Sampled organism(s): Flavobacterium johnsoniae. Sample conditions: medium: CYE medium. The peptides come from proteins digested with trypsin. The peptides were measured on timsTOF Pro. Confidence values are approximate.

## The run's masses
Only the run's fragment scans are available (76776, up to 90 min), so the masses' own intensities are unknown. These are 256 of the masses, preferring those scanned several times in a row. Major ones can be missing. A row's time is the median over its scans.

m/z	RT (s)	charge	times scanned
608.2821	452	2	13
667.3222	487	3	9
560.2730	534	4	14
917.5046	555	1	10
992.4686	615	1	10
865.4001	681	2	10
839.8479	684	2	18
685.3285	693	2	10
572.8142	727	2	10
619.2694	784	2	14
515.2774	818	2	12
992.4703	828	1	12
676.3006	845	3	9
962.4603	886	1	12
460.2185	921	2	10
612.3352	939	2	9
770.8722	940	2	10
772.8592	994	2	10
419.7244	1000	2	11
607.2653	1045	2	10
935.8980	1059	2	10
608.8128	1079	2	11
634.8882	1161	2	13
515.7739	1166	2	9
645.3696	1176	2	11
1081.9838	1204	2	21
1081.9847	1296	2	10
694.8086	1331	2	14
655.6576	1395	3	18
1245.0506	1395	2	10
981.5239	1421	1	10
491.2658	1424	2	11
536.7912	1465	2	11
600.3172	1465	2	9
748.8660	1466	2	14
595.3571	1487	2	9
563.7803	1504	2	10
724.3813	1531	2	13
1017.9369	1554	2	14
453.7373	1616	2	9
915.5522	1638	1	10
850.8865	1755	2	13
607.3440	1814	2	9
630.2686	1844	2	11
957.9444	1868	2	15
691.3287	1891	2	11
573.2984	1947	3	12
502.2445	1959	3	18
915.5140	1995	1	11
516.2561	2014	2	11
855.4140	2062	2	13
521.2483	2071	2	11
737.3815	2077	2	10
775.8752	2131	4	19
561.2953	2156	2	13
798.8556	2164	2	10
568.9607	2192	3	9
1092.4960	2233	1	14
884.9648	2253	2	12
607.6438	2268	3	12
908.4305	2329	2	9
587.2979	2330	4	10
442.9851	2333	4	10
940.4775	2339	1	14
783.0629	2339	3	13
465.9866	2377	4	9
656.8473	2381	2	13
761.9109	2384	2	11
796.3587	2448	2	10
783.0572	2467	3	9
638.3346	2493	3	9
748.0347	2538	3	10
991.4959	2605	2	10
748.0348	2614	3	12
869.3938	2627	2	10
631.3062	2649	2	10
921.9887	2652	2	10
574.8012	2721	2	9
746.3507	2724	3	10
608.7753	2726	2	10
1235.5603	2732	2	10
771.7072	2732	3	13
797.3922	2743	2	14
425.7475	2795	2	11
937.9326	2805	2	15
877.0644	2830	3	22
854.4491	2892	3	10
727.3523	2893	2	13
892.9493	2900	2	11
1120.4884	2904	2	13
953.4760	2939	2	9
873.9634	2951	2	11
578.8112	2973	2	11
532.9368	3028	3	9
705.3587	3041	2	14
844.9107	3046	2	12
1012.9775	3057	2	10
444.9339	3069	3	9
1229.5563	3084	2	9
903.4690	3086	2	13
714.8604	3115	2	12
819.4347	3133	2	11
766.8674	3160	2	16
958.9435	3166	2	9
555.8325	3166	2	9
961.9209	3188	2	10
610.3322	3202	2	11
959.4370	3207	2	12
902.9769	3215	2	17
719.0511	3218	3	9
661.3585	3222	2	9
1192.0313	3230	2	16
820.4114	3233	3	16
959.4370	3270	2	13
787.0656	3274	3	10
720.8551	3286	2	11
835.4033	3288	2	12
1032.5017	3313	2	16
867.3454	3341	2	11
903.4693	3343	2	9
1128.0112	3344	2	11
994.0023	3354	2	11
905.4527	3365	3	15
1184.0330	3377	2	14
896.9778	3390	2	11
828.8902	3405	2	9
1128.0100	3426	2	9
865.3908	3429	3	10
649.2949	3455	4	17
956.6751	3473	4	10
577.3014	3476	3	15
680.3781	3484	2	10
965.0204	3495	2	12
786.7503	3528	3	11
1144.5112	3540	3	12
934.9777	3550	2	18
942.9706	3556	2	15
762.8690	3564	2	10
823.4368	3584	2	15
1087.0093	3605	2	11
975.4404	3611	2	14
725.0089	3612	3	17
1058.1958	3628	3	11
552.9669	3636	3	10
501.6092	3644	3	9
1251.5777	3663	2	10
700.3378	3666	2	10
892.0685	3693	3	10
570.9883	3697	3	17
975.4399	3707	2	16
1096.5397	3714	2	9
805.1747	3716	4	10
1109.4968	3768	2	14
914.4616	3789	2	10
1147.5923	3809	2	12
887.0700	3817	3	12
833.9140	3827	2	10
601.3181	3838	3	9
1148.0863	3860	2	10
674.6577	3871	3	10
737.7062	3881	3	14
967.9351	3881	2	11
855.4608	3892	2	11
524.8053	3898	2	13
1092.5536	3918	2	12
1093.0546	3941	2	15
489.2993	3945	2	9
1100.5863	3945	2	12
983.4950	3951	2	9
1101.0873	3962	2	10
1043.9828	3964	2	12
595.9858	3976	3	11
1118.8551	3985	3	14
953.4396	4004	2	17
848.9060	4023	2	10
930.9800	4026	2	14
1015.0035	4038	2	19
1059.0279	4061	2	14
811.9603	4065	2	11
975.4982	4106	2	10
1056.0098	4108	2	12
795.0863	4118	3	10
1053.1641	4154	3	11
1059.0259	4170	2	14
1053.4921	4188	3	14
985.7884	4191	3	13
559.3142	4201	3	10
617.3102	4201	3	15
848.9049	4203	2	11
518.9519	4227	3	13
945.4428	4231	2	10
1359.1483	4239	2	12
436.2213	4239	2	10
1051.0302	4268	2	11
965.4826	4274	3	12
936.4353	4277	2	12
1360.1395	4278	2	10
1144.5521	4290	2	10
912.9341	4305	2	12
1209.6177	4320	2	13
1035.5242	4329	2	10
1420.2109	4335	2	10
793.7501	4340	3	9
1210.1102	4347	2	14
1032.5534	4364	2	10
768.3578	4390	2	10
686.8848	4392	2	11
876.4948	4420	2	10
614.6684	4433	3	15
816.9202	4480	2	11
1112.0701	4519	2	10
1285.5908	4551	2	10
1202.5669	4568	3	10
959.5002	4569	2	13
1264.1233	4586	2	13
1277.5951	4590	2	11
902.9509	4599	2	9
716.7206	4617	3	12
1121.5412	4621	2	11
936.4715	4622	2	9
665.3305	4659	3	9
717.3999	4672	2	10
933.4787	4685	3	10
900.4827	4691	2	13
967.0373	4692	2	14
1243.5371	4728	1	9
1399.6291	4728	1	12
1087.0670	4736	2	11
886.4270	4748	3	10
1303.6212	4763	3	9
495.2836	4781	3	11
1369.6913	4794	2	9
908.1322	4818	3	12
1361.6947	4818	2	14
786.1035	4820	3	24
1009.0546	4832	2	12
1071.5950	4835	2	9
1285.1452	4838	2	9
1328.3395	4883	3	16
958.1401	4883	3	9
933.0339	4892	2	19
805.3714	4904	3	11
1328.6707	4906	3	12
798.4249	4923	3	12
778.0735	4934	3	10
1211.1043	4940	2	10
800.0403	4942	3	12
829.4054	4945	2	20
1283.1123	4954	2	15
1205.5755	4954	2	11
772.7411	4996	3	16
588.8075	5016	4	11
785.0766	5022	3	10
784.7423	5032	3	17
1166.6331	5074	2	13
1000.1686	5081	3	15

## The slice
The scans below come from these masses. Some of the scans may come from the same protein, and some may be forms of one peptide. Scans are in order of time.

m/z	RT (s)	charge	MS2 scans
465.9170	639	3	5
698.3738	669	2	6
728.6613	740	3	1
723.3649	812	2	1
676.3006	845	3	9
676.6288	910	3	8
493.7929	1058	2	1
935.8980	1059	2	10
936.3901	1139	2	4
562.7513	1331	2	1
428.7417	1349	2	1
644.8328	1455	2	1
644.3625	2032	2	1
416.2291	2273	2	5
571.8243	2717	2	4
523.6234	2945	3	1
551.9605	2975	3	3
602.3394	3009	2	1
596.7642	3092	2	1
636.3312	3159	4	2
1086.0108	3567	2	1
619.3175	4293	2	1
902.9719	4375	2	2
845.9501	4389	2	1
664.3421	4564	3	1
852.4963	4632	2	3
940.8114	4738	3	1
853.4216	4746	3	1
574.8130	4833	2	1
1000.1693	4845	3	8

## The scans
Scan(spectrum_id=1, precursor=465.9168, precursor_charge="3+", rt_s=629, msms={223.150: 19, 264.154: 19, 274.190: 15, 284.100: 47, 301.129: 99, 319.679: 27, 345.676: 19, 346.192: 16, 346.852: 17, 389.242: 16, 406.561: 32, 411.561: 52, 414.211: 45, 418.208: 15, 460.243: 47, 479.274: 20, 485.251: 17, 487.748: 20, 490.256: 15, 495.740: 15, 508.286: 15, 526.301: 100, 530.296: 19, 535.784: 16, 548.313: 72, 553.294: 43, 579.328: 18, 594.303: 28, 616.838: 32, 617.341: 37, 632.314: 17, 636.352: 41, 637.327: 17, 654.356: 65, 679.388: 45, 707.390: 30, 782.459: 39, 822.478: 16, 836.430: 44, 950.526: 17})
Proposed sequence: YHLAEKQHIEK
How sure: very strong, 99%
Protein: L-glutamate gamma-semialdehyde dehydrogenase (SAMN05444388_101152, A0A1M5FX64)
Assignments: 301.129 b2, 389.242 y3, 411.561 y10+++, 414.211 b3, 460.243 parent-NH3+++, 485.251 b4, 495.740 b8-NH3++, 508.286 y4-H2O, 526.301 y4, 548.313 y9++, 616.838 y10++, 617.341 y10++ isotope, 636.352 y5-H2O, 637.327 y5-NH3, 654.356 y5, 782.459 y6

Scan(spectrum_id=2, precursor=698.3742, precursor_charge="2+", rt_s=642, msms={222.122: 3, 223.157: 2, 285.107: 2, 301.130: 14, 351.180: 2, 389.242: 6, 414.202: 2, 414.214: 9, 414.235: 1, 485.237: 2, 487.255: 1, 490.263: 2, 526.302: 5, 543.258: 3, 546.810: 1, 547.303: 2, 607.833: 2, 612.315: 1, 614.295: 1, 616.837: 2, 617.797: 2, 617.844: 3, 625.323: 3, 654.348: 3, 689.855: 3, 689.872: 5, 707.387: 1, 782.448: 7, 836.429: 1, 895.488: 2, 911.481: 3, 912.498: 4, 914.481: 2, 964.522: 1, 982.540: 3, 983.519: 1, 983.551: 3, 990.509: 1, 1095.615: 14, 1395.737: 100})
The same neutral mass as scan 1, at another charge and at about the same time. Shared peaks include scan 1's b2, b3, y3, y4, y5, y6 and y10++.
Proposed sequence: YHLAEKQHIEK
How sure: very strong, 99%
Protein: L-glutamate gamma-semialdehyde dehydrogenase (SAMN05444388_101152, A0A1M5FX64)
Assignments: 301.130 b2, 389.242 y3, 414.214 b3, 526.302 y4, 607.833 y10-H2O++, 614.295 b5, 616.837 y10++, 625.323 b10++, 654.348 y5, 689.855 parent-NH3++, 782.448 y6, 911.481 y7, 964.522 y8-H2O, 982.540 y8, 983.551 y8 isotope, 1095.615 y9, 1395.737 parent

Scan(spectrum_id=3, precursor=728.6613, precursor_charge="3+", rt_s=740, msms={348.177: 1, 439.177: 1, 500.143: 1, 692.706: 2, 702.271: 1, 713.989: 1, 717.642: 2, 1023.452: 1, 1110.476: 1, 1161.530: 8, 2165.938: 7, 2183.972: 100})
Proposed sequence: RSYSTQGQN(deam)STYDYSNRR
How sure: weak, 40%
Lower-ranked matches: RSYSTQGQ(deam)NSTYDYSNRR [very weak, 5%]; RSYSTQ(deam)GQNSTYDYSNRR [very weak, 5%]
Protein: Hypothetical lipoprotein (Fjoh_4940, A5FA28), if the peptide is right
Assignments under the best match: 348.177 y5++, 1023.452 b9, 1110.476 b10, 1161.530 y9, 2183.972 parent

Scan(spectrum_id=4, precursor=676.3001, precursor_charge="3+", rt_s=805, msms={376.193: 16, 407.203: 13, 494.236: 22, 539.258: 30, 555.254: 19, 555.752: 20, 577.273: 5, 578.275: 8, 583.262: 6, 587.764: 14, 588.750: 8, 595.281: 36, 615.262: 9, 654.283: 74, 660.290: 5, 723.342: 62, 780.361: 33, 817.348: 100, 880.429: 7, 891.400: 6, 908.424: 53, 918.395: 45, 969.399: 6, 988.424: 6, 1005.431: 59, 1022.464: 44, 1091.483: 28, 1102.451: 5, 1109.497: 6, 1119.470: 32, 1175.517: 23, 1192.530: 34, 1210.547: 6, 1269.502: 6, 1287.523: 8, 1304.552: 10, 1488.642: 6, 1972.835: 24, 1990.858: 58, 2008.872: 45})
Proposed sequence: RSYSTQGQNSTYDYSNR
How sure: very strong, 99%
Protein: Hypothetical lipoprotein (Fjoh_4940, A5FA28)
Assignments: 376.193 y3, 407.203 b3, 494.236 b4, 539.258 y4, 555.254 b10++, 555.752 b10++ isotope, 577.273 b5-H2O, 595.281 b5, 615.262 y10-H2O++, 654.283 y5, 723.342 b6, 780.361 b7, 817.348 y6, 880.429 a8, 891.400 b8-NH3, 908.424 b8, 918.395 y7, 1005.431 y8, 1022.464 b9, 1091.483 b10-H2O, 1102.451 y9-NH3, 1109.497 b10, 1119.470 y9, 1192.530 b11-H2O, 1210.547 b11, 1287.523 y11-NH3, 1304.552 y11, 1488.642 b13

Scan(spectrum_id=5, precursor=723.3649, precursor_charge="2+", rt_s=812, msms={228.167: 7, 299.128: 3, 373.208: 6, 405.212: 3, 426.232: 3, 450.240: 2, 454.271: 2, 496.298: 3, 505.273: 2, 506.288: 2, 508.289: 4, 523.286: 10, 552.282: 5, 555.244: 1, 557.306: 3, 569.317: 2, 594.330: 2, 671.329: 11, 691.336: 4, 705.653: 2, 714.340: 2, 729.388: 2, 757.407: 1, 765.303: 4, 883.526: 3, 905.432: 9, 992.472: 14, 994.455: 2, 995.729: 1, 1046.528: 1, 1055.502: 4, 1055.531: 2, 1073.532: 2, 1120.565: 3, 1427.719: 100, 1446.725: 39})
Proposed sequence: EPVKSYAPNSPEK
How sure: strong, 85%
Protein: L-glutamate gamma-semialdehyde dehydrogenase (SAMN05444388_101152, A0A1M5FX64)
Assignments: 373.208 y3, 454.271 b4, 523.286 b5-H2O, 552.282 y10-NH3++, 671.329 y6, 905.432 y8, 992.472 y9, 1055.502 b10-H2O, 1073.532 b10, 1120.565 y10

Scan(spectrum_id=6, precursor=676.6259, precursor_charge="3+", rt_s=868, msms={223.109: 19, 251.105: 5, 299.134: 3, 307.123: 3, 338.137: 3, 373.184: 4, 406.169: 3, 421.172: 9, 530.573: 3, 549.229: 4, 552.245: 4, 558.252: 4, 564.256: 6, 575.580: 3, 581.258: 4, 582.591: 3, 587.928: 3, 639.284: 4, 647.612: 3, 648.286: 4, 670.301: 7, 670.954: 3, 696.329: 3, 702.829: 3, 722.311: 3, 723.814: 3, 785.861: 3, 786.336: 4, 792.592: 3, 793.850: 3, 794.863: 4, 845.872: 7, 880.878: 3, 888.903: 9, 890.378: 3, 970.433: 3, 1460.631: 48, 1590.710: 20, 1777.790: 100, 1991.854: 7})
Proposed sequence: none found

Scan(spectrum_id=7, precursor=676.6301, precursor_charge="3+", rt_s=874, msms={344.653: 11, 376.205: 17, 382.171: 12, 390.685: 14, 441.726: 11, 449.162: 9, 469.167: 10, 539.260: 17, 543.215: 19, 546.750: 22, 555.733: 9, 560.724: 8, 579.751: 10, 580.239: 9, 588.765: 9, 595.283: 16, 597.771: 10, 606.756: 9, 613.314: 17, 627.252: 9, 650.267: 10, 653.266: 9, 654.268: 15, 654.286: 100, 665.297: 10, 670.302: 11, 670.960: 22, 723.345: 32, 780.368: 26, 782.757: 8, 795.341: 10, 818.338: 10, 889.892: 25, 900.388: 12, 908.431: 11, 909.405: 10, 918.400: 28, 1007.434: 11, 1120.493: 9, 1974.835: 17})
Compared with scan 4, this peptide measures about 0.99 Da heavier. Recurring here: scan 4's b5, b6, b7, y4, y5 and y7. Moved by the same mass: that scan's b8 to 909.405.
Proposed sequence: RSYSTQGQ(deam)NSTYDYSNR
How sure: weak, 50%
Lower-ranked matches: RSYSTQGQN(deam)STYDYSNR [very weak, 25%]; RSYSTQGQNSTYDYSNR as its M+1 isotope [very weak, 10%]
Protein: Hypothetical lipoprotein (Fjoh_4940, A5FA28)
Assignments under the best match: 382.171 b7-NH3++, 390.685 b7++, 539.260 y4, 555.733 b10++, 595.283 b5, 653.266 y11++, 654.286 y5, 670.960 parent-NH3+++, 723.345 b6, 780.368 b7, 818.338 b14-NH3++, 900.388 y7-H2O, 909.405 b8, 918.400 y7

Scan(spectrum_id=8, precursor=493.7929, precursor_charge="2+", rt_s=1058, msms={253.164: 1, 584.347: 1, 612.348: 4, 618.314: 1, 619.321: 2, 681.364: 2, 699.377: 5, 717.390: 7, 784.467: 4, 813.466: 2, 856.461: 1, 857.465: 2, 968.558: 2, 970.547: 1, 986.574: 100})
Proposed sequence: LRVNESIR
How sure: very strong, 99%
Protein: Delta-aminolevulinic acid dehydratase (SAMN05444388_108133, A0A1M5RFL4)
Assignments: 253.164 b2-NH3, 612.348 b5, 618.314 y5, 681.364 b6-H2O, 699.377 b6, 717.390 y6, 856.461 y7-NH3, 986.574 parent

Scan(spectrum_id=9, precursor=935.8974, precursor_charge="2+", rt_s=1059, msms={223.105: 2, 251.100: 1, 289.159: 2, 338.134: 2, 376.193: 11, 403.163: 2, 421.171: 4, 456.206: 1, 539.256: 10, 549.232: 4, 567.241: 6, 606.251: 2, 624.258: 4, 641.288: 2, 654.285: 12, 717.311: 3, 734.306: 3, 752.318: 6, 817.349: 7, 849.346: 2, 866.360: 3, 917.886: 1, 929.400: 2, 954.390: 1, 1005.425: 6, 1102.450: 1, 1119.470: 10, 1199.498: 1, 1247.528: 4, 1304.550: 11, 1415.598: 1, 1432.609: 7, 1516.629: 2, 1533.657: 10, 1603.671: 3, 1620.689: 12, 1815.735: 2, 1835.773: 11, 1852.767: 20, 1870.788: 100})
Against scan 4, the neutral mass is about 156.10 Da lighter. Recurring here: scan 4's y3, y4, y5, y6, y8, y9 and y11. Shifted by that mass: scan 4's b3 to 251.100 (b2 here), b4 to 338.134 (b3 here), b6 to 567.241 (b5 here), b7 to 624.258 (b6 here), b8 to 752.318 (b7 here).
Proposed sequence: SYSTQGQNSTYDYSNR
How sure: very strong, 99%
Protein: Hypothetical lipoprotein (Fjoh_4940, A5FA28)
Assignments: 223.105 a2, 251.100 b2, 289.159 y2, 338.134 b3, 376.193 y3, 421.171 b4-H2O, 539.256 y4, 549.232 b5-H2O, 567.241 b5, 606.251 b6-H2O, 624.258 b6, 654.285 y5, 734.306 b7-H2O, 752.318 b7, 817.349 y6, 849.346 b8-NH3, 866.360 b8, 1005.425 y8, 1102.450 y9-NH3, 1119.470 y9, 1199.498 b11-H2O, 1247.528 y10, 1304.550 y11, 1432.609 y12, 1516.629 y13-NH3, 1533.657 y13, 1603.671 y14-NH3, 1620.689 y14, 1870.788 parent

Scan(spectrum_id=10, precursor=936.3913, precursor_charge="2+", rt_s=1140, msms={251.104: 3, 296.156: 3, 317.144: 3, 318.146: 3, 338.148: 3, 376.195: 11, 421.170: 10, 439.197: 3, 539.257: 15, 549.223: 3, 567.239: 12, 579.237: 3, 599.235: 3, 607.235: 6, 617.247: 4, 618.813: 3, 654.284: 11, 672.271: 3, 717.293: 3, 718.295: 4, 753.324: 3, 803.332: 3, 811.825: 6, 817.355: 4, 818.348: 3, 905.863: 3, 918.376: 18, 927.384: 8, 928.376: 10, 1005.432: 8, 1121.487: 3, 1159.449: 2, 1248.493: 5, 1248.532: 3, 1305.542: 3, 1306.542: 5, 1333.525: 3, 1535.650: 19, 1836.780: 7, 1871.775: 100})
Compared with scan 9, the neutral mass is about 0.99 Da heavier. Recurring here: that scan's b2, b5, y3, y4, y5, y6 and y8. Shifted by that mass: that scan's y11 to 1305.542.
Proposed sequence: SYSTQGQN(deam)STYDYSNR
How sure: moderate, 70%
Lower-ranked matches: SYSTQGQ(deam)NSTYDYSNR [very weak, 25%]
Protein: Hypothetical lipoprotein (Fjoh_4940, A5FA28)
Assignments under the best match: 251.104 b2, 317.144 internal-STQ, 376.195 y3, 421.170 b4-H2O, 539.257 y4, 549.223 b5-H2O, 567.239 b5, 607.235 b6-NH3, 654.284 y5, 717.293 y12++, 817.355 y6, 927.384 parent-H2O++, 1005.432 y8, 1305.542 y11, 1333.525 b12, 1871.775 parent

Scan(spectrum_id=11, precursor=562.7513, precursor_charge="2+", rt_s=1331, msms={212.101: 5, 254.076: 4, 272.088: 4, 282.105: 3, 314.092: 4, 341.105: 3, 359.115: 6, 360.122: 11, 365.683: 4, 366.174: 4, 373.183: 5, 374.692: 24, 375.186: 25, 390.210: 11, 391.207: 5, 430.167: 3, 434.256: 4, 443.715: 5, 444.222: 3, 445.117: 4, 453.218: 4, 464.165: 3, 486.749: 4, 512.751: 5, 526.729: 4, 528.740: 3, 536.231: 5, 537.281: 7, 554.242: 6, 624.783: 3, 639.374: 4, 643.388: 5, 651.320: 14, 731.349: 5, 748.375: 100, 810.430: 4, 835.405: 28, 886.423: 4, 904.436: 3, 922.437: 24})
Proposed sequence: DSSSPNFTNR
How sure: very strong, 99%
Protein: Hypothetical lipoprotein (Fjoh_4940, A5FA28)
Assignments: 212.101 internal-PN, 272.088 b3-H2O, 359.115 b4-H2O, 365.683 y6-H2O++, 366.174 y6-NH3++, 373.183 y3-NH3, 374.692 y6++, 390.210 y3, 537.281 y4, 554.242 parent-NH3++, 651.320 y5, 731.349 y6-NH3, 748.375 y6, 835.405 y7, 904.436 y8-H2O, 922.437 y8

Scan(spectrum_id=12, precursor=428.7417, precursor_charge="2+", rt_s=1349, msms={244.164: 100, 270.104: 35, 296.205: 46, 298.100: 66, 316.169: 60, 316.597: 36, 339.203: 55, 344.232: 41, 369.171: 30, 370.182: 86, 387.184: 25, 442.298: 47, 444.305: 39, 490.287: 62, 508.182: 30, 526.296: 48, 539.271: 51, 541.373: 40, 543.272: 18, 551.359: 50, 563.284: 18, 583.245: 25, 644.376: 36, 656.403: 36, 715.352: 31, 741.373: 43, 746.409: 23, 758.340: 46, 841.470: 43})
Proposed sequence: EADVVVPK
How sure: very strong, 99%
Protein: Delta-aminolevulinic acid dehydratase (SAMN05444388_108133, A0A1M5RFL4)
Assignments: 244.164 y2, 298.100 b3-H2O, 442.298 y4, 541.373 y5, 656.403 y6

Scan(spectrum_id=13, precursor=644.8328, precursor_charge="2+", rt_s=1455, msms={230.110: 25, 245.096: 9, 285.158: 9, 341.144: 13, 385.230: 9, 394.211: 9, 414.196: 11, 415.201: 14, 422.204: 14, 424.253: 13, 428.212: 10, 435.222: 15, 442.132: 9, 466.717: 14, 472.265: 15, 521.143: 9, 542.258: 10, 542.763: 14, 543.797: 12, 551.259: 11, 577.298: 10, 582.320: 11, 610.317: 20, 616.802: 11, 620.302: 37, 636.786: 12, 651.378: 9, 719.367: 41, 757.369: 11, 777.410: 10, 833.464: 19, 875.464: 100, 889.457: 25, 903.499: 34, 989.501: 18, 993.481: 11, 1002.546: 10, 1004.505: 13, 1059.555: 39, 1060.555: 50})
Proposed sequence: AVNEPVKSYAPN
How sure: weak, 40%
Protein: L-glutamate gamma-semialdehyde dehydrogenase (SAMN05444388_101152, A0A1M5FX64), if the peptide is right
Assignments: 230.110 y2, 285.158 b3, 341.144 internal-NEP, 414.196 b4, 551.259 y10-NH3++, 610.317 b6, 875.464 y8, 1004.505 y9, 1059.555 b10, 1060.555 b10 isotope

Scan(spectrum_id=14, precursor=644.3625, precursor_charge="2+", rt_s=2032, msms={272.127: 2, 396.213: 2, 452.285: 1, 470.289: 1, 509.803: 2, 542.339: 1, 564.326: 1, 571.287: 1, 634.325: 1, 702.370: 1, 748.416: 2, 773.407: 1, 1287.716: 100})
Proposed sequence: AAELIAGPYRAR
How sure: weak, 60%
Protein: L-glutamate gamma-semialdehyde dehydrogenase (SAMN05444388_101152, A0A1M5FX64), if the peptide is right
Assignments: 272.127 b3, 564.326 y10-H2O++, 702.370 y6-NH3, 773.407 y7-NH3, 1287.716 parent

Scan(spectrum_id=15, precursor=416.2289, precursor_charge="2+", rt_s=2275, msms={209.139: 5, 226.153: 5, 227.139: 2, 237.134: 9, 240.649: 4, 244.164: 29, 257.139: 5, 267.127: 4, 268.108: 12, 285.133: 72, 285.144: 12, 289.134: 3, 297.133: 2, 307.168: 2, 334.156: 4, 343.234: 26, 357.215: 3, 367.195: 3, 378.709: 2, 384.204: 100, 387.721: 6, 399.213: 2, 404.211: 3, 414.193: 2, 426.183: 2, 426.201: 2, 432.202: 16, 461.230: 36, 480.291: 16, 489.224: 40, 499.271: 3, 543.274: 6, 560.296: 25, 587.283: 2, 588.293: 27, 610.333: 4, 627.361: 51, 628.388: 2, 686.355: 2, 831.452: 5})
Proposed sequence: GFFHVPK
How sure: very strong, 99%
Protein: L-glutamate gamma-semialdehyde dehydrogenase (SAMN05444388_101152, A0A1M5FX64)
Assignments: 226.153 y2-H2O, 227.139 y2-NH3, 240.649 y4++, 244.164 y2, 334.156 b3-H2O, 343.234 y3, 384.204 internal-FHV, 387.721 y6++, 432.202 internal-FFH, 461.230 a4, 480.291 y4, 489.224 b4, 560.296 a5, 588.293 b5, 610.333 y5-NH3, 627.361 y5, 831.452 parent

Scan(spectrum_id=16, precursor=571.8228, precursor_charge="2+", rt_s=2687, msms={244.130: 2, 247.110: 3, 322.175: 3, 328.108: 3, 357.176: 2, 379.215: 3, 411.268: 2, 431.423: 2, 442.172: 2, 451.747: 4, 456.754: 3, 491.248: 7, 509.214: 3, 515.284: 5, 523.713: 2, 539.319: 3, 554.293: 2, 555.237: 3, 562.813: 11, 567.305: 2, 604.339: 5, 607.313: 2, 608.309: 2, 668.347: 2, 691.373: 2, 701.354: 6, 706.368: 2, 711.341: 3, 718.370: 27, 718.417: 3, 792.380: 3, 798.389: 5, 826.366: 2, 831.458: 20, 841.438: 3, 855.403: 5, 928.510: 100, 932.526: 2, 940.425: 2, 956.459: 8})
Proposed sequence: not identified

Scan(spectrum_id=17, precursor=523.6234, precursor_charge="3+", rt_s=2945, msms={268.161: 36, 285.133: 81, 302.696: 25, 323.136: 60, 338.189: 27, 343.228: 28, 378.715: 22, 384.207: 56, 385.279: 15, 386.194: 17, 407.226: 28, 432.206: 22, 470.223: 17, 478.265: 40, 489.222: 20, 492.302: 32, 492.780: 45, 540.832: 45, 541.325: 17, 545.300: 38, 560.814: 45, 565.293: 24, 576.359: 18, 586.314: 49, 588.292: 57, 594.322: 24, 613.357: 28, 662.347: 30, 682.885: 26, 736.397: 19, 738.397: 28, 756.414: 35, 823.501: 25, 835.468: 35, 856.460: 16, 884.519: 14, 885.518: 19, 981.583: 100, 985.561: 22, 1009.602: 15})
Relative to scan 15, this peptide measures about 737.41 Da heavier. Recurring here: that scan's b4 and b5. Moved by the same mass: that scan's y2 to 981.583 (y9 here).
Proposed sequence: GFFHVPKAVNEPVK
How sure: very strong, 99%
Protein: L-glutamate gamma-semialdehyde dehydrogenase (SAMN05444388_101152, A0A1M5FX64)
Assignments: 343.228 y3, 378.715 y7++, 407.226 b7++, 489.222 b4, 540.832 y10++, 586.314 y5, 588.292 b5, 662.347 b12++, 682.885 y12++, 756.414 y7, 884.519 y8, 981.583 y9

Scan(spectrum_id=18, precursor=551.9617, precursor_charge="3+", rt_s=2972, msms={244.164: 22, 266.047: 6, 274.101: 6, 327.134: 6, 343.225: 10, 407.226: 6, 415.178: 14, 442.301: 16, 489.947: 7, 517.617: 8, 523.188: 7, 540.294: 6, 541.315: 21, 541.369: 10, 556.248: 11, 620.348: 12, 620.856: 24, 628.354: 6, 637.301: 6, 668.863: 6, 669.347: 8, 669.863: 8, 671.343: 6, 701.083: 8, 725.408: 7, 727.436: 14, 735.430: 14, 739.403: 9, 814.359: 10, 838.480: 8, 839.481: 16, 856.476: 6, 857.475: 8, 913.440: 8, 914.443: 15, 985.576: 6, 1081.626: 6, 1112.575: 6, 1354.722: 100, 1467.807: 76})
Compared with scan 12, the neutral mass is about 797.39 Da heavier. The peaks in common include that scan's y2, y4 and y5.
Proposed sequence: DALDSAPKEADVVVPK
How sure: very strong, 99%
Protein: Delta-aminolevulinic acid dehydratase (SAMN05444388_108133, A0A1M5RFL4)
Assignments: 244.164 y2, 274.101 internal-DSA, 415.178 b4, 442.301 y4, 541.315 y10++, 541.369 y5, 620.348 y12++, 668.863 y13-H2O++, 669.347 y13-NH3++, 725.408 y14-H2O++, 727.436 y7, 856.476 y8, 1081.626 y10, 1354.722 y13, 1467.807 y14

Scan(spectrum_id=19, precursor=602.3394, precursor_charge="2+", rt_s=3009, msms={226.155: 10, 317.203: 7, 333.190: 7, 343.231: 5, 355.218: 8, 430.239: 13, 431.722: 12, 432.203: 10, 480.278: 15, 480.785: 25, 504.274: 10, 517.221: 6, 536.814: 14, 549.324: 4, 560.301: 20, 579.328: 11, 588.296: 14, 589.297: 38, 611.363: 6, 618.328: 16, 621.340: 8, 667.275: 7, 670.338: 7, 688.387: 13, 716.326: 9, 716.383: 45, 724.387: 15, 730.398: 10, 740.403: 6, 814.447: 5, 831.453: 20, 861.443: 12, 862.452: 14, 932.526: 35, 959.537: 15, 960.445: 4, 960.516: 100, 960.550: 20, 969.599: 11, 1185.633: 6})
Relative to scan 15, the neutral mass is about 372.22 Da heavier. The peaks in common include that scan's y3. Moved by the same mass: scan 15's b4 to 861.443 (b7 here), b5 to 960.516 (b8 here).
Proposed sequence: MLKGFFHVPK
How sure: very strong, 99%
Protein: L-glutamate gamma-semialdehyde dehydrogenase (SAMN05444388_101152, A0A1M5FX64)
Assignments: 226.155 y2-H2O, 333.190 internal-KGF, 343.231 y3, 355.218 b3-H2O, 432.203 internal-FFH, 480.278 y8++, 536.814 y9++, 560.301 b5-NH3, 724.387 b6, 831.453 y7, 861.443 b7, 862.452 b7 isotope, 959.537 y8, 960.516 b8

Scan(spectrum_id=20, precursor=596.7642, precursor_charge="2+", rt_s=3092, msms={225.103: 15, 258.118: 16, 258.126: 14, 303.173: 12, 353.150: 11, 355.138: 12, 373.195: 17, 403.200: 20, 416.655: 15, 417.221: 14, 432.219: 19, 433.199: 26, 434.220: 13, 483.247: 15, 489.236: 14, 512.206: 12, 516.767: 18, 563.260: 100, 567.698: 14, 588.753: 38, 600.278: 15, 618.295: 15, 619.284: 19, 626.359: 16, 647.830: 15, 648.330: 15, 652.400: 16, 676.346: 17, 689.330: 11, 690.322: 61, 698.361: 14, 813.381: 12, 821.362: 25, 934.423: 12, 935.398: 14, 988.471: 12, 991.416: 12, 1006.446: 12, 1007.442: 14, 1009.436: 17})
Proposed sequence: WANMAWEQ(deam)R
How sure: moderate, 75%
Protein: L-glutamate gamma-semialdehyde dehydrogenase (SAMN05444388_101152, A0A1M5FX64), if the peptide is right
Assignments: 258.126 b2, 355.138 b3-NH3, 433.199 y3, 619.284 y4, 690.322 y5, 821.362 y6, 935.398 y7, 1006.446 y8, 1007.442 y8 isotope

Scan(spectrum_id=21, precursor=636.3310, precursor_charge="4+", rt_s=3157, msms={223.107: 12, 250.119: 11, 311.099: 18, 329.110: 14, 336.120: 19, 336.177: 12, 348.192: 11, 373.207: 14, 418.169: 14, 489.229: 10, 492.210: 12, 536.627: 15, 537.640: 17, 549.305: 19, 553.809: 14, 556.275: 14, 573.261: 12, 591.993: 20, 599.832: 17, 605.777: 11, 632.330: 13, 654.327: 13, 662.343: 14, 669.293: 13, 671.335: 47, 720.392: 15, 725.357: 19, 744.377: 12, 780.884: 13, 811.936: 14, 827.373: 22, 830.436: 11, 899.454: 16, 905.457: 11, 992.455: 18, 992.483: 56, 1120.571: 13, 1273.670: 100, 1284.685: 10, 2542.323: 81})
Compared with scan 5, the neutral mass is about 1096.58 Da heavier. Recurring here: that scan's y3, y6, y9 and y10.
Proposed sequence: GFFHVPKAVNEPVKSYAPNSPEK
How sure: strong, 90%
Protein: L-glutamate gamma-semialdehyde dehydrogenase (SAMN05444388_101152, A0A1M5FX64)
Assignments: 336.177 y6++, 373.207 y3, 489.229 b4, 549.305 b10++, 556.275 y5-H2O, 662.343 b12++, 671.335 y6, 725.357 y7-NH3, 992.455 y9, 1120.571 y10, 2542.323 parent

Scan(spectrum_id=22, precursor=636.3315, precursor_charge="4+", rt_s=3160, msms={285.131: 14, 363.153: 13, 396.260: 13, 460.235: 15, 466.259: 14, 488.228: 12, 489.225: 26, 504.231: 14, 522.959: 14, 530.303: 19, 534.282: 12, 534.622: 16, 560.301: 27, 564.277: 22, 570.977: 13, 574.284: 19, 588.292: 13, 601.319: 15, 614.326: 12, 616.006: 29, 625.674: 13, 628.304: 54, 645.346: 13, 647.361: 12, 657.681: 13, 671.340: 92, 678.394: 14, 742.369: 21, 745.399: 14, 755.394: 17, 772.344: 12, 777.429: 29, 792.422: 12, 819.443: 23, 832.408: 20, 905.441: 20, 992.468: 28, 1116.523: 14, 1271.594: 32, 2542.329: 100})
The same precursor as scan 21 and at about the same time. Recurring here: scan 21's b4, y6 and y9.
Proposed sequence: GFFHVPKAVNEPVKSYAPNSPEK
How sure: strong, 90%
Protein: L-glutamate gamma-semialdehyde dehydrogenase (SAMN05444388_101152, A0A1M5FX64)
Assignments: 396.260 internal-VPKA, 460.235 y4, 488.228 y9-NH3++, 489.225 b4, 560.301 a5, 574.284 y5, 588.292 b5, 601.319 y11-H2O++, 671.340 y6, 742.369 y7, 819.443 b15++, 905.441 y8, 992.468 y9

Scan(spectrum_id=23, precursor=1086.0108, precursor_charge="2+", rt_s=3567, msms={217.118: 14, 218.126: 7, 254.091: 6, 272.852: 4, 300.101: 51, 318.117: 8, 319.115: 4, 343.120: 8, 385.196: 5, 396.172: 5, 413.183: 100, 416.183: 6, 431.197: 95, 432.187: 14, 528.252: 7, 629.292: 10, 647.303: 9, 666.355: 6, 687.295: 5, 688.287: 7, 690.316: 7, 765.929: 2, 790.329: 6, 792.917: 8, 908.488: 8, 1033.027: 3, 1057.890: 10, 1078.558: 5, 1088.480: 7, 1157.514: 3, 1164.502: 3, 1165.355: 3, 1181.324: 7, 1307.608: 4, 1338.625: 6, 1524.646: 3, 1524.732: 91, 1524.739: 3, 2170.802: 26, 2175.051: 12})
Proposed sequence: unknown

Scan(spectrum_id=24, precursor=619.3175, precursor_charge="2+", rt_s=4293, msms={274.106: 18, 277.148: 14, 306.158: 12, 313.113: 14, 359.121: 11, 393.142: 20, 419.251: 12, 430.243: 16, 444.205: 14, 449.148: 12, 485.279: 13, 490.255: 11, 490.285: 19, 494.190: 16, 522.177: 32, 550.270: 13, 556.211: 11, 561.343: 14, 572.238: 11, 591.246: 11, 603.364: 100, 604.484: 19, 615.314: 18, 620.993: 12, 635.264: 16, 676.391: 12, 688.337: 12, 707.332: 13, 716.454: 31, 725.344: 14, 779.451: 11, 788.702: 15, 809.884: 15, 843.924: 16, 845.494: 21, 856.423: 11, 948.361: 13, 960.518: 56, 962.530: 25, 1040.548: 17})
Proposed sequence: YNDELIALMR
How sure: very strong, 99%
Protein: Uncharacterized protein (Fjoh_4288, A5FBW9)
Assignments: 306.158 y2, 359.121 internal-NDE, 393.142 b3, 419.251 y3, 490.285 y4, 494.190 a4, 522.177 b4, 603.364 y5, 635.264 b5, 716.454 y6, 845.494 y7, 960.518 y8

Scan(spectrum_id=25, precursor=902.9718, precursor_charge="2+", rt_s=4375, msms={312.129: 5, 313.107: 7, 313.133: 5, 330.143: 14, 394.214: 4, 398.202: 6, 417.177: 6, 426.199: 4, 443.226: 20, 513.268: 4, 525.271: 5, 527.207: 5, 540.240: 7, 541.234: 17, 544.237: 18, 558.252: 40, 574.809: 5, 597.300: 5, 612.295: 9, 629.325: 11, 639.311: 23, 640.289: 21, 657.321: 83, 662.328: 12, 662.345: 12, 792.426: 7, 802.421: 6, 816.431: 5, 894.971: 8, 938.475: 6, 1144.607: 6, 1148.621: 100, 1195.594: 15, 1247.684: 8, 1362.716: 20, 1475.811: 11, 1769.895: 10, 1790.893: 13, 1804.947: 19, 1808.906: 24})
Proposed sequence: NSQIDVPLYIGSEEIK
How sure: strong, 90%
Protein: L-glutamate gamma-semialdehyde dehydrogenase (SAMN05444388_101152, A0A1M5FX64)
Assignments: 312.129 b3-H2O, 330.143 b3, 426.199 b4-NH3, 443.226 b4, 540.240 b5-H2O, 541.234 b5-NH3, 558.252 b5, 574.809 y10++, 629.325 a6, 639.311 b6-H2O, 640.289 b6-NH3, 657.321 b6, 662.328 y6, 802.421 y14++, 938.475 y8, 1148.621 y10, 1247.684 y11, 1362.716 y12, 1475.811 y13

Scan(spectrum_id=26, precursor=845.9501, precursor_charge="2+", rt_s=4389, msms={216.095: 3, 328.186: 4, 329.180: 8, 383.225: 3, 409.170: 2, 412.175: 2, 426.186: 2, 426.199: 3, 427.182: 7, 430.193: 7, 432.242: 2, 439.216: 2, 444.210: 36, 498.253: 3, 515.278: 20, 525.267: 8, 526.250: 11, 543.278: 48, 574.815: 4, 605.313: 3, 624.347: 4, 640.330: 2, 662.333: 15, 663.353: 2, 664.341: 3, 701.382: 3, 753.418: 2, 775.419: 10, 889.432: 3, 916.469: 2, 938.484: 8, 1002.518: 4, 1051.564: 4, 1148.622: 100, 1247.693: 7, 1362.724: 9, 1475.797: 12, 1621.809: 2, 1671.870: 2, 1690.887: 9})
Against scan 25, this peptide measures about 114.04 Da lighter. Shared peaks include scan 25's y6, y8, y10, y10++, y11, y12 and y13. Moved by the same mass: that scan's b3 to 216.095 (b2 here), b4 to 329.180 (b3 here), b5 to 444.210 (b4 here), b6 to 543.278 (b5 here).
Proposed sequence: SQIDVPLYIGSEEIK
How sure: very strong, 99%
Protein: L-glutamate gamma-semialdehyde dehydrogenase (SAMN05444388_101152, A0A1M5FX64)
Assignments: 216.095 b2, 328.186 internal-IDV, 329.180 b3, 426.199 b4-H2O, 427.182 b4-NH3, 444.210 b4, 515.278 a5, 525.267 b5-H2O, 526.250 b5-NH3, 543.278 b5, 574.815 y10++, 605.313 y5, 624.347 y11++, 640.330 b6, 662.333 y6, 753.418 b7, 775.419 y7, 916.469 b8, 938.484 y8, 1051.564 y9, 1148.622 y10, 1247.693 y11, 1362.724 y12, 1475.797 y13, 1690.887 parent

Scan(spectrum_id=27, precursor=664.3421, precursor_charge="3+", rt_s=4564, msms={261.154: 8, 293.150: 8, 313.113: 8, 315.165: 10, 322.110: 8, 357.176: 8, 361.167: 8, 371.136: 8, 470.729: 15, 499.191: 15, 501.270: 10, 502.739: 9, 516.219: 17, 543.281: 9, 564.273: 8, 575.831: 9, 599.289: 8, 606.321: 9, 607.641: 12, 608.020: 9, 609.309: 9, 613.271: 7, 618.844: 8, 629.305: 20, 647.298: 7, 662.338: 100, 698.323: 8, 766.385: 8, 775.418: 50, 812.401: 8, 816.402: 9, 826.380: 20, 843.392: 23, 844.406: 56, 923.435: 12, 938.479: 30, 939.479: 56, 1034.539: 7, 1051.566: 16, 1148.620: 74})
Relative to scan 25, the neutral mass is about 186.08 Da heavier. The peaks in common include that scan's y6, y8 and y10. Moved by the same mass: scan 25's b3 to 516.219 (b4 here), b4 to 629.305 (b5 here), b6 to 843.392 (b7 here).
Proposed sequence: WNSQIDVPLYIGSEEIK
How sure: strong, 90%
Protein: L-glutamate gamma-semialdehyde dehydrogenase (SAMN05444388_101152, A0A1M5FX64)
Assignments: 357.176 internal-QID, 371.136 b3-NH3, 499.191 b4-NH3, 516.219 b4, 629.305 b5, 662.338 y6, 775.418 y7, 826.380 b7-NH3, 843.392 b7, 923.435 b8-NH3, 938.479 y8, 1034.539 y9-NH3, 1051.566 y9, 1148.620 y10

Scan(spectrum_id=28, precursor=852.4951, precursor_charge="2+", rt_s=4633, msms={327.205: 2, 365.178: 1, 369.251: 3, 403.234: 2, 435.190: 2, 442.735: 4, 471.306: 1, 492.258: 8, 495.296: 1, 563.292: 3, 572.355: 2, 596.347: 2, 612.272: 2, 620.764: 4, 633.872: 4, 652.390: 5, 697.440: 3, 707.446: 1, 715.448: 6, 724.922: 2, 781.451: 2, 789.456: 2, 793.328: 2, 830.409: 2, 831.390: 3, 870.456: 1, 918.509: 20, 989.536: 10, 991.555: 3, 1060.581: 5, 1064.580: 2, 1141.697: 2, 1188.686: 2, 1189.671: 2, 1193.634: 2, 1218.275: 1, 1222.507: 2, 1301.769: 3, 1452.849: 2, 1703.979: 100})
Proposed sequence: AAIFLKAAELIAGPYR
How sure: very strong, 99%
Protein: L-glutamate gamma-semialdehyde dehydrogenase (SAMN05444388_101152, A0A1M5FX64)
Assignments: 403.234 b4, 492.258 y4, 563.292 y5, 697.440 b7-H2O, 715.448 b7, 724.922 y13++, 781.451 y14++, 789.456 y7, 918.509 y8, 989.536 y9, 1060.581 y10, 1141.697 b11, 1188.686 y11, 1301.769 y12, 1703.979 parent

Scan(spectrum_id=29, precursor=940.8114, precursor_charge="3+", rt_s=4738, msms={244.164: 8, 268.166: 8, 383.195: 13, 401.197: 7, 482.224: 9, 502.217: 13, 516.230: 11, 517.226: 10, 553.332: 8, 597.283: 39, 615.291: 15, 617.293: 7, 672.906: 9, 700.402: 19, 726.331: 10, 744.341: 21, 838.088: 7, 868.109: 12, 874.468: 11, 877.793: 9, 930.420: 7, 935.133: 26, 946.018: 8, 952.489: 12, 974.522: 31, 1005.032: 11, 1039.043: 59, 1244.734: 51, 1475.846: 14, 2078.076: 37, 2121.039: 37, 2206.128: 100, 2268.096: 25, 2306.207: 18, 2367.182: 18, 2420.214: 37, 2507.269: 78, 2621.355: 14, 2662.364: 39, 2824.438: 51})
Proposed sequence: EALSDVEEGADMVMVKPGIAYLDIVR
How sure: strong, 90%
Protein: Delta-aminolevulinic acid dehydratase (SAMN05444388_108133, A0A1M5RFL4)
Assignments: 268.166 internal-PGI, 383.195 b4-H2O, 401.197 b4, 516.230 b5, 597.283 b6-H2O, 615.291 b6, 726.331 b7-H2O, 744.341 b7, 935.133 parent-NH3+++, 946.018 y17++, 974.522 y18++, 1039.043 y19++, 1244.734 y11, 2206.128 y20, 2420.214 y22, 2507.269 y23

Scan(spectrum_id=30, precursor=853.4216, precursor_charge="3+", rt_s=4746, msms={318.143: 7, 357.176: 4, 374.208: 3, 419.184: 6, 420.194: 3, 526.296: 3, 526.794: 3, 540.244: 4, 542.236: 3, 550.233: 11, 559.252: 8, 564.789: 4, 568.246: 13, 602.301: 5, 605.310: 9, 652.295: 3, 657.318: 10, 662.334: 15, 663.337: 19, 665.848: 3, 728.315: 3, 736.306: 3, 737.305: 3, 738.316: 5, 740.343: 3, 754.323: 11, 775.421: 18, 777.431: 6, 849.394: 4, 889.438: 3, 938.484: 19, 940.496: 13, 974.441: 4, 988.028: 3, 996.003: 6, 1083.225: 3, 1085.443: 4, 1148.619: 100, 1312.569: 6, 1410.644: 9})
Compared with scan 27, this peptide measures about 567.24 Da heavier. Shared peaks include that scan's y6, y7, y8 and y10. Moved by the same mass: that scan's b7 to 1410.644 (b12 here).
Proposed sequence: AYTTMWNSQIDVPLYIGSEEIK
How sure: strong, 90%
Protein: L-glutamate gamma-semialdehyde dehydrogenase (SAMN05444388_101152, A0A1M5FX64)
Assignments: 318.143 b3-H2O, 357.176 internal-QID, 374.208 internal-PLY, 419.184 b4-H2O, 526.296 y9++, 526.794 y9++ isotope, 550.233 b5-H2O, 568.246 b5, 605.310 y5, 662.334 y6, 736.306 b6-H2O, 754.323 b6, 775.421 y7, 938.484 y8, 996.003 y17++, 1148.619 y10, 1410.644 b12

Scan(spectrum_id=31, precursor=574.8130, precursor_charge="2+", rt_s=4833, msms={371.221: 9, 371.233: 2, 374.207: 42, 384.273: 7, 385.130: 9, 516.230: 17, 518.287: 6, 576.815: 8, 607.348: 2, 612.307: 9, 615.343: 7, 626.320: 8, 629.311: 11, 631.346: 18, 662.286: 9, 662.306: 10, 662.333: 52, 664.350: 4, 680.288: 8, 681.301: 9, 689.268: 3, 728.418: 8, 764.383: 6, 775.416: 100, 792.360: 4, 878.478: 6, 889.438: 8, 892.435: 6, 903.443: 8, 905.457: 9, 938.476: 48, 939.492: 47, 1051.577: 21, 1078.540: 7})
Against scan 26, the neutral mass is about 542.27 Da lighter. Recurring here: scan 26's y6, y7, y8 and y9.
Proposed sequence: PLYIGSEEIK
How sure: very strong, 99%
Protein: L-glutamate gamma-semialdehyde dehydrogenase (SAMN05444388_101152, A0A1M5FX64)
Assignments: 371.233 y3-H2O, 374.207 b3, 518.287 y4, 631.346 b6, 662.333 y6, 775.416 y7, 889.438 b8, 938.476 y8, 1051.577 y9

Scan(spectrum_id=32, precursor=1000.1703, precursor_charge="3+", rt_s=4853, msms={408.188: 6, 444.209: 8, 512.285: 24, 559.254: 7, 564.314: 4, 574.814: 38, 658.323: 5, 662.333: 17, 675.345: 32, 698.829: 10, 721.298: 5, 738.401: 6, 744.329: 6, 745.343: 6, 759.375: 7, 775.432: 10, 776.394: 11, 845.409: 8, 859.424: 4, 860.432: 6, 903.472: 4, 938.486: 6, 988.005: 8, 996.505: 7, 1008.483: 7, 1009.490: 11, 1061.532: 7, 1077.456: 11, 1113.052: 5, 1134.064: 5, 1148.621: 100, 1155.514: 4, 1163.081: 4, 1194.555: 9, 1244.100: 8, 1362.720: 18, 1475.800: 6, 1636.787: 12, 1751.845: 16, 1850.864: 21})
Against scan 30, this peptide measures about 440.25 Da heavier. The peaks in common include scan 30's y6, y7, y8 and y10. Moved by the same mass: scan 30's b5 to 1008.483 (b10 here), b6 to 1194.555 (b11 here), b12 to 1850.864 (b17 here).
Proposed sequence: AAVQAAYTTMWNSQIDVPLYIGSEEIK
How sure: strong, 90%
Protein: L-glutamate gamma-semialdehyde dehydrogenase (SAMN05444388_101152, A0A1M5FX64)
Assignments: 444.209 internal-SQID, 512.285 b6, 574.814 y10++, 658.323 b7-NH3, 662.333 y6, 675.345 b7, 738.401 y13++, 759.375 b8-NH3, 775.432 y7, 776.394 b8, 859.424 b9-H2O, 860.432 b9-NH3, 938.486 y8, 1008.483 b10, 1061.532 y18++, 1148.621 y10, 1194.555 b11, 1244.100 y21++, 1362.720 y12, 1475.800 y13, 1636.787 b15, 1850.864 b17

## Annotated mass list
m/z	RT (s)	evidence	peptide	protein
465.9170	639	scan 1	YHLAEKQHIEK	L-glutamate gamma-semialdehyde dehydrogenase (A0A1M5FX64)
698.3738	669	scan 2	YHLAEKQHIEK	L-glutamate gamma-semialdehyde dehydrogenase (A0A1M5FX64)
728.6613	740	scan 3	RSYSTQGQN(deam)STYDYSNRR (only a guess)	Hypothetical lipoprotein (A5FA28), if the peptide is right
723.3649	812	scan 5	EPVKSYAPNSPEK	L-glutamate gamma-semialdehyde dehydrogenase (A0A1M5FX64)
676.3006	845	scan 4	RSYSTQGQNSTYDYSNR	Hypothetical lipoprotein (A5FA28)
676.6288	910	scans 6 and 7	RSYSTQGQ(deam)NSTYDYSNR (modification uncertain)	Hypothetical lipoprotein (A5FA28)
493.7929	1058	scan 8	LRVNESIR	Delta-aminolevulinic acid dehydratase (A0A1M5RFL4)
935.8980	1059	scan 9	SYSTQGQNSTYDYSNR	Hypothetical lipoprotein (A5FA28)
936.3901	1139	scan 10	SYSTQGQN(deam)STYDYSNR (site uncertain)	Hypothetical lipoprotein (A5FA28)
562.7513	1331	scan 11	DSSSPNFTNR	Hypothetical lipoprotein (A5FA28)
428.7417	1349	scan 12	EADVVVPK	Delta-aminolevulinic acid dehydratase (A0A1M5RFL4)
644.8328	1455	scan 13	AVNEPVKSYAPN (only a guess)	L-glutamate gamma-semialdehyde dehydrogenase (A0A1M5FX64), if the peptide is right
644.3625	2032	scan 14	AAELIAGPYRAR (uncertain)	L-glutamate gamma-semialdehyde dehydrogenase (A0A1M5FX64), if the peptide is right
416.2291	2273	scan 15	GFFHVPK	L-glutamate gamma-semialdehyde dehydrogenase (A0A1M5FX64)
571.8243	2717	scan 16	unlabelled	-
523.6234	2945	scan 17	GFFHVPKAVNEPVK	L-glutamate gamma-semialdehyde dehydrogenase (A0A1M5FX64)
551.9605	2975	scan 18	DALDSAPKEADVVVPK	Delta-aminolevulinic acid dehydratase (A0A1M5RFL4)
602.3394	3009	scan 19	MLKGFFHVPK	L-glutamate gamma-semialdehyde dehydrogenase (A0A1M5FX64)
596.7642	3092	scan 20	WANMAWEQ(deam)R (uncertain)	L-glutamate gamma-semialdehyde dehydrogenase (A0A1M5FX64), if the peptide is right
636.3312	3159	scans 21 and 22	GFFHVPKAVNEPVKSYAPNSPEK	L-glutamate gamma-semialdehyde dehydrogenase (A0A1M5FX64)
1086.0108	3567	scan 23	unlabelled	-
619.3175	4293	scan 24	YNDELIALMR	Uncharacterized protein (A5FBW9)
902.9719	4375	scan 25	NSQIDVPLYIGSEEIK	L-glutamate gamma-semialdehyde dehydrogenase (A0A1M5FX64)
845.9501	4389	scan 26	SQIDVPLYIGSEEIK	L-glutamate gamma-semialdehyde dehydrogenase (A0A1M5FX64)
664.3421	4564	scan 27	WNSQIDVPLYIGSEEIK	L-glutamate gamma-semialdehyde dehydrogenase (A0A1M5FX64)
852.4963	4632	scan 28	AAIFLKAAELIAGPYR	L-glutamate gamma-semialdehyde dehydrogenase (A0A1M5FX64)
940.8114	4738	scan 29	EALSDVEEGADMVMVKPGIAYLDIVR	Delta-aminolevulinic acid dehydratase (A0A1M5RFL4)
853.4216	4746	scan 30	AYTTMWNSQIDVPLYIGSEEIK	L-glutamate gamma-semialdehyde dehydrogenase (A0A1M5FX64)
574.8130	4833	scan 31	PLYIGSEEIK	L-glutamate gamma-semialdehyde dehydrogenase (A0A1M5FX64)
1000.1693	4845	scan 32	AAVQAAYTTMWNSQIDVPLYIGSEEIK	L-glutamate gamma-semialdehyde dehydrogenase (A0A1M5FX64)

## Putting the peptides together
- Scans 1, 2, 5, 15, 17, 19, 21, 22, 25, 26, 27, 28, 30, 31 and 32: 13 peptides of L-glutamate gamma-semialdehyde dehydrogenase (SAMN05444388_101152, A0A1M5FX64). These scans cover residues 1-53, 73-83 and 104-119 of its 541 residues. Scans 13, 14 and 20 may belong here too.
- Scans 4, 7, 9, 10 and 11: 3 peptides of Hypothetical lipoprotein (Fjoh_4940, A5FA28). These scans cover residues 257-283 of its 345 residues. Scan 3 may belong here too.
- Scans 8, 12, 18 and 29: 4 peptides of Delta-aminolevulinic acid dehydratase (SAMN05444388_108133, A0A1M5RFL4). These scans cover residues 10-17, 207-222 and 240-265 of its 331 residues.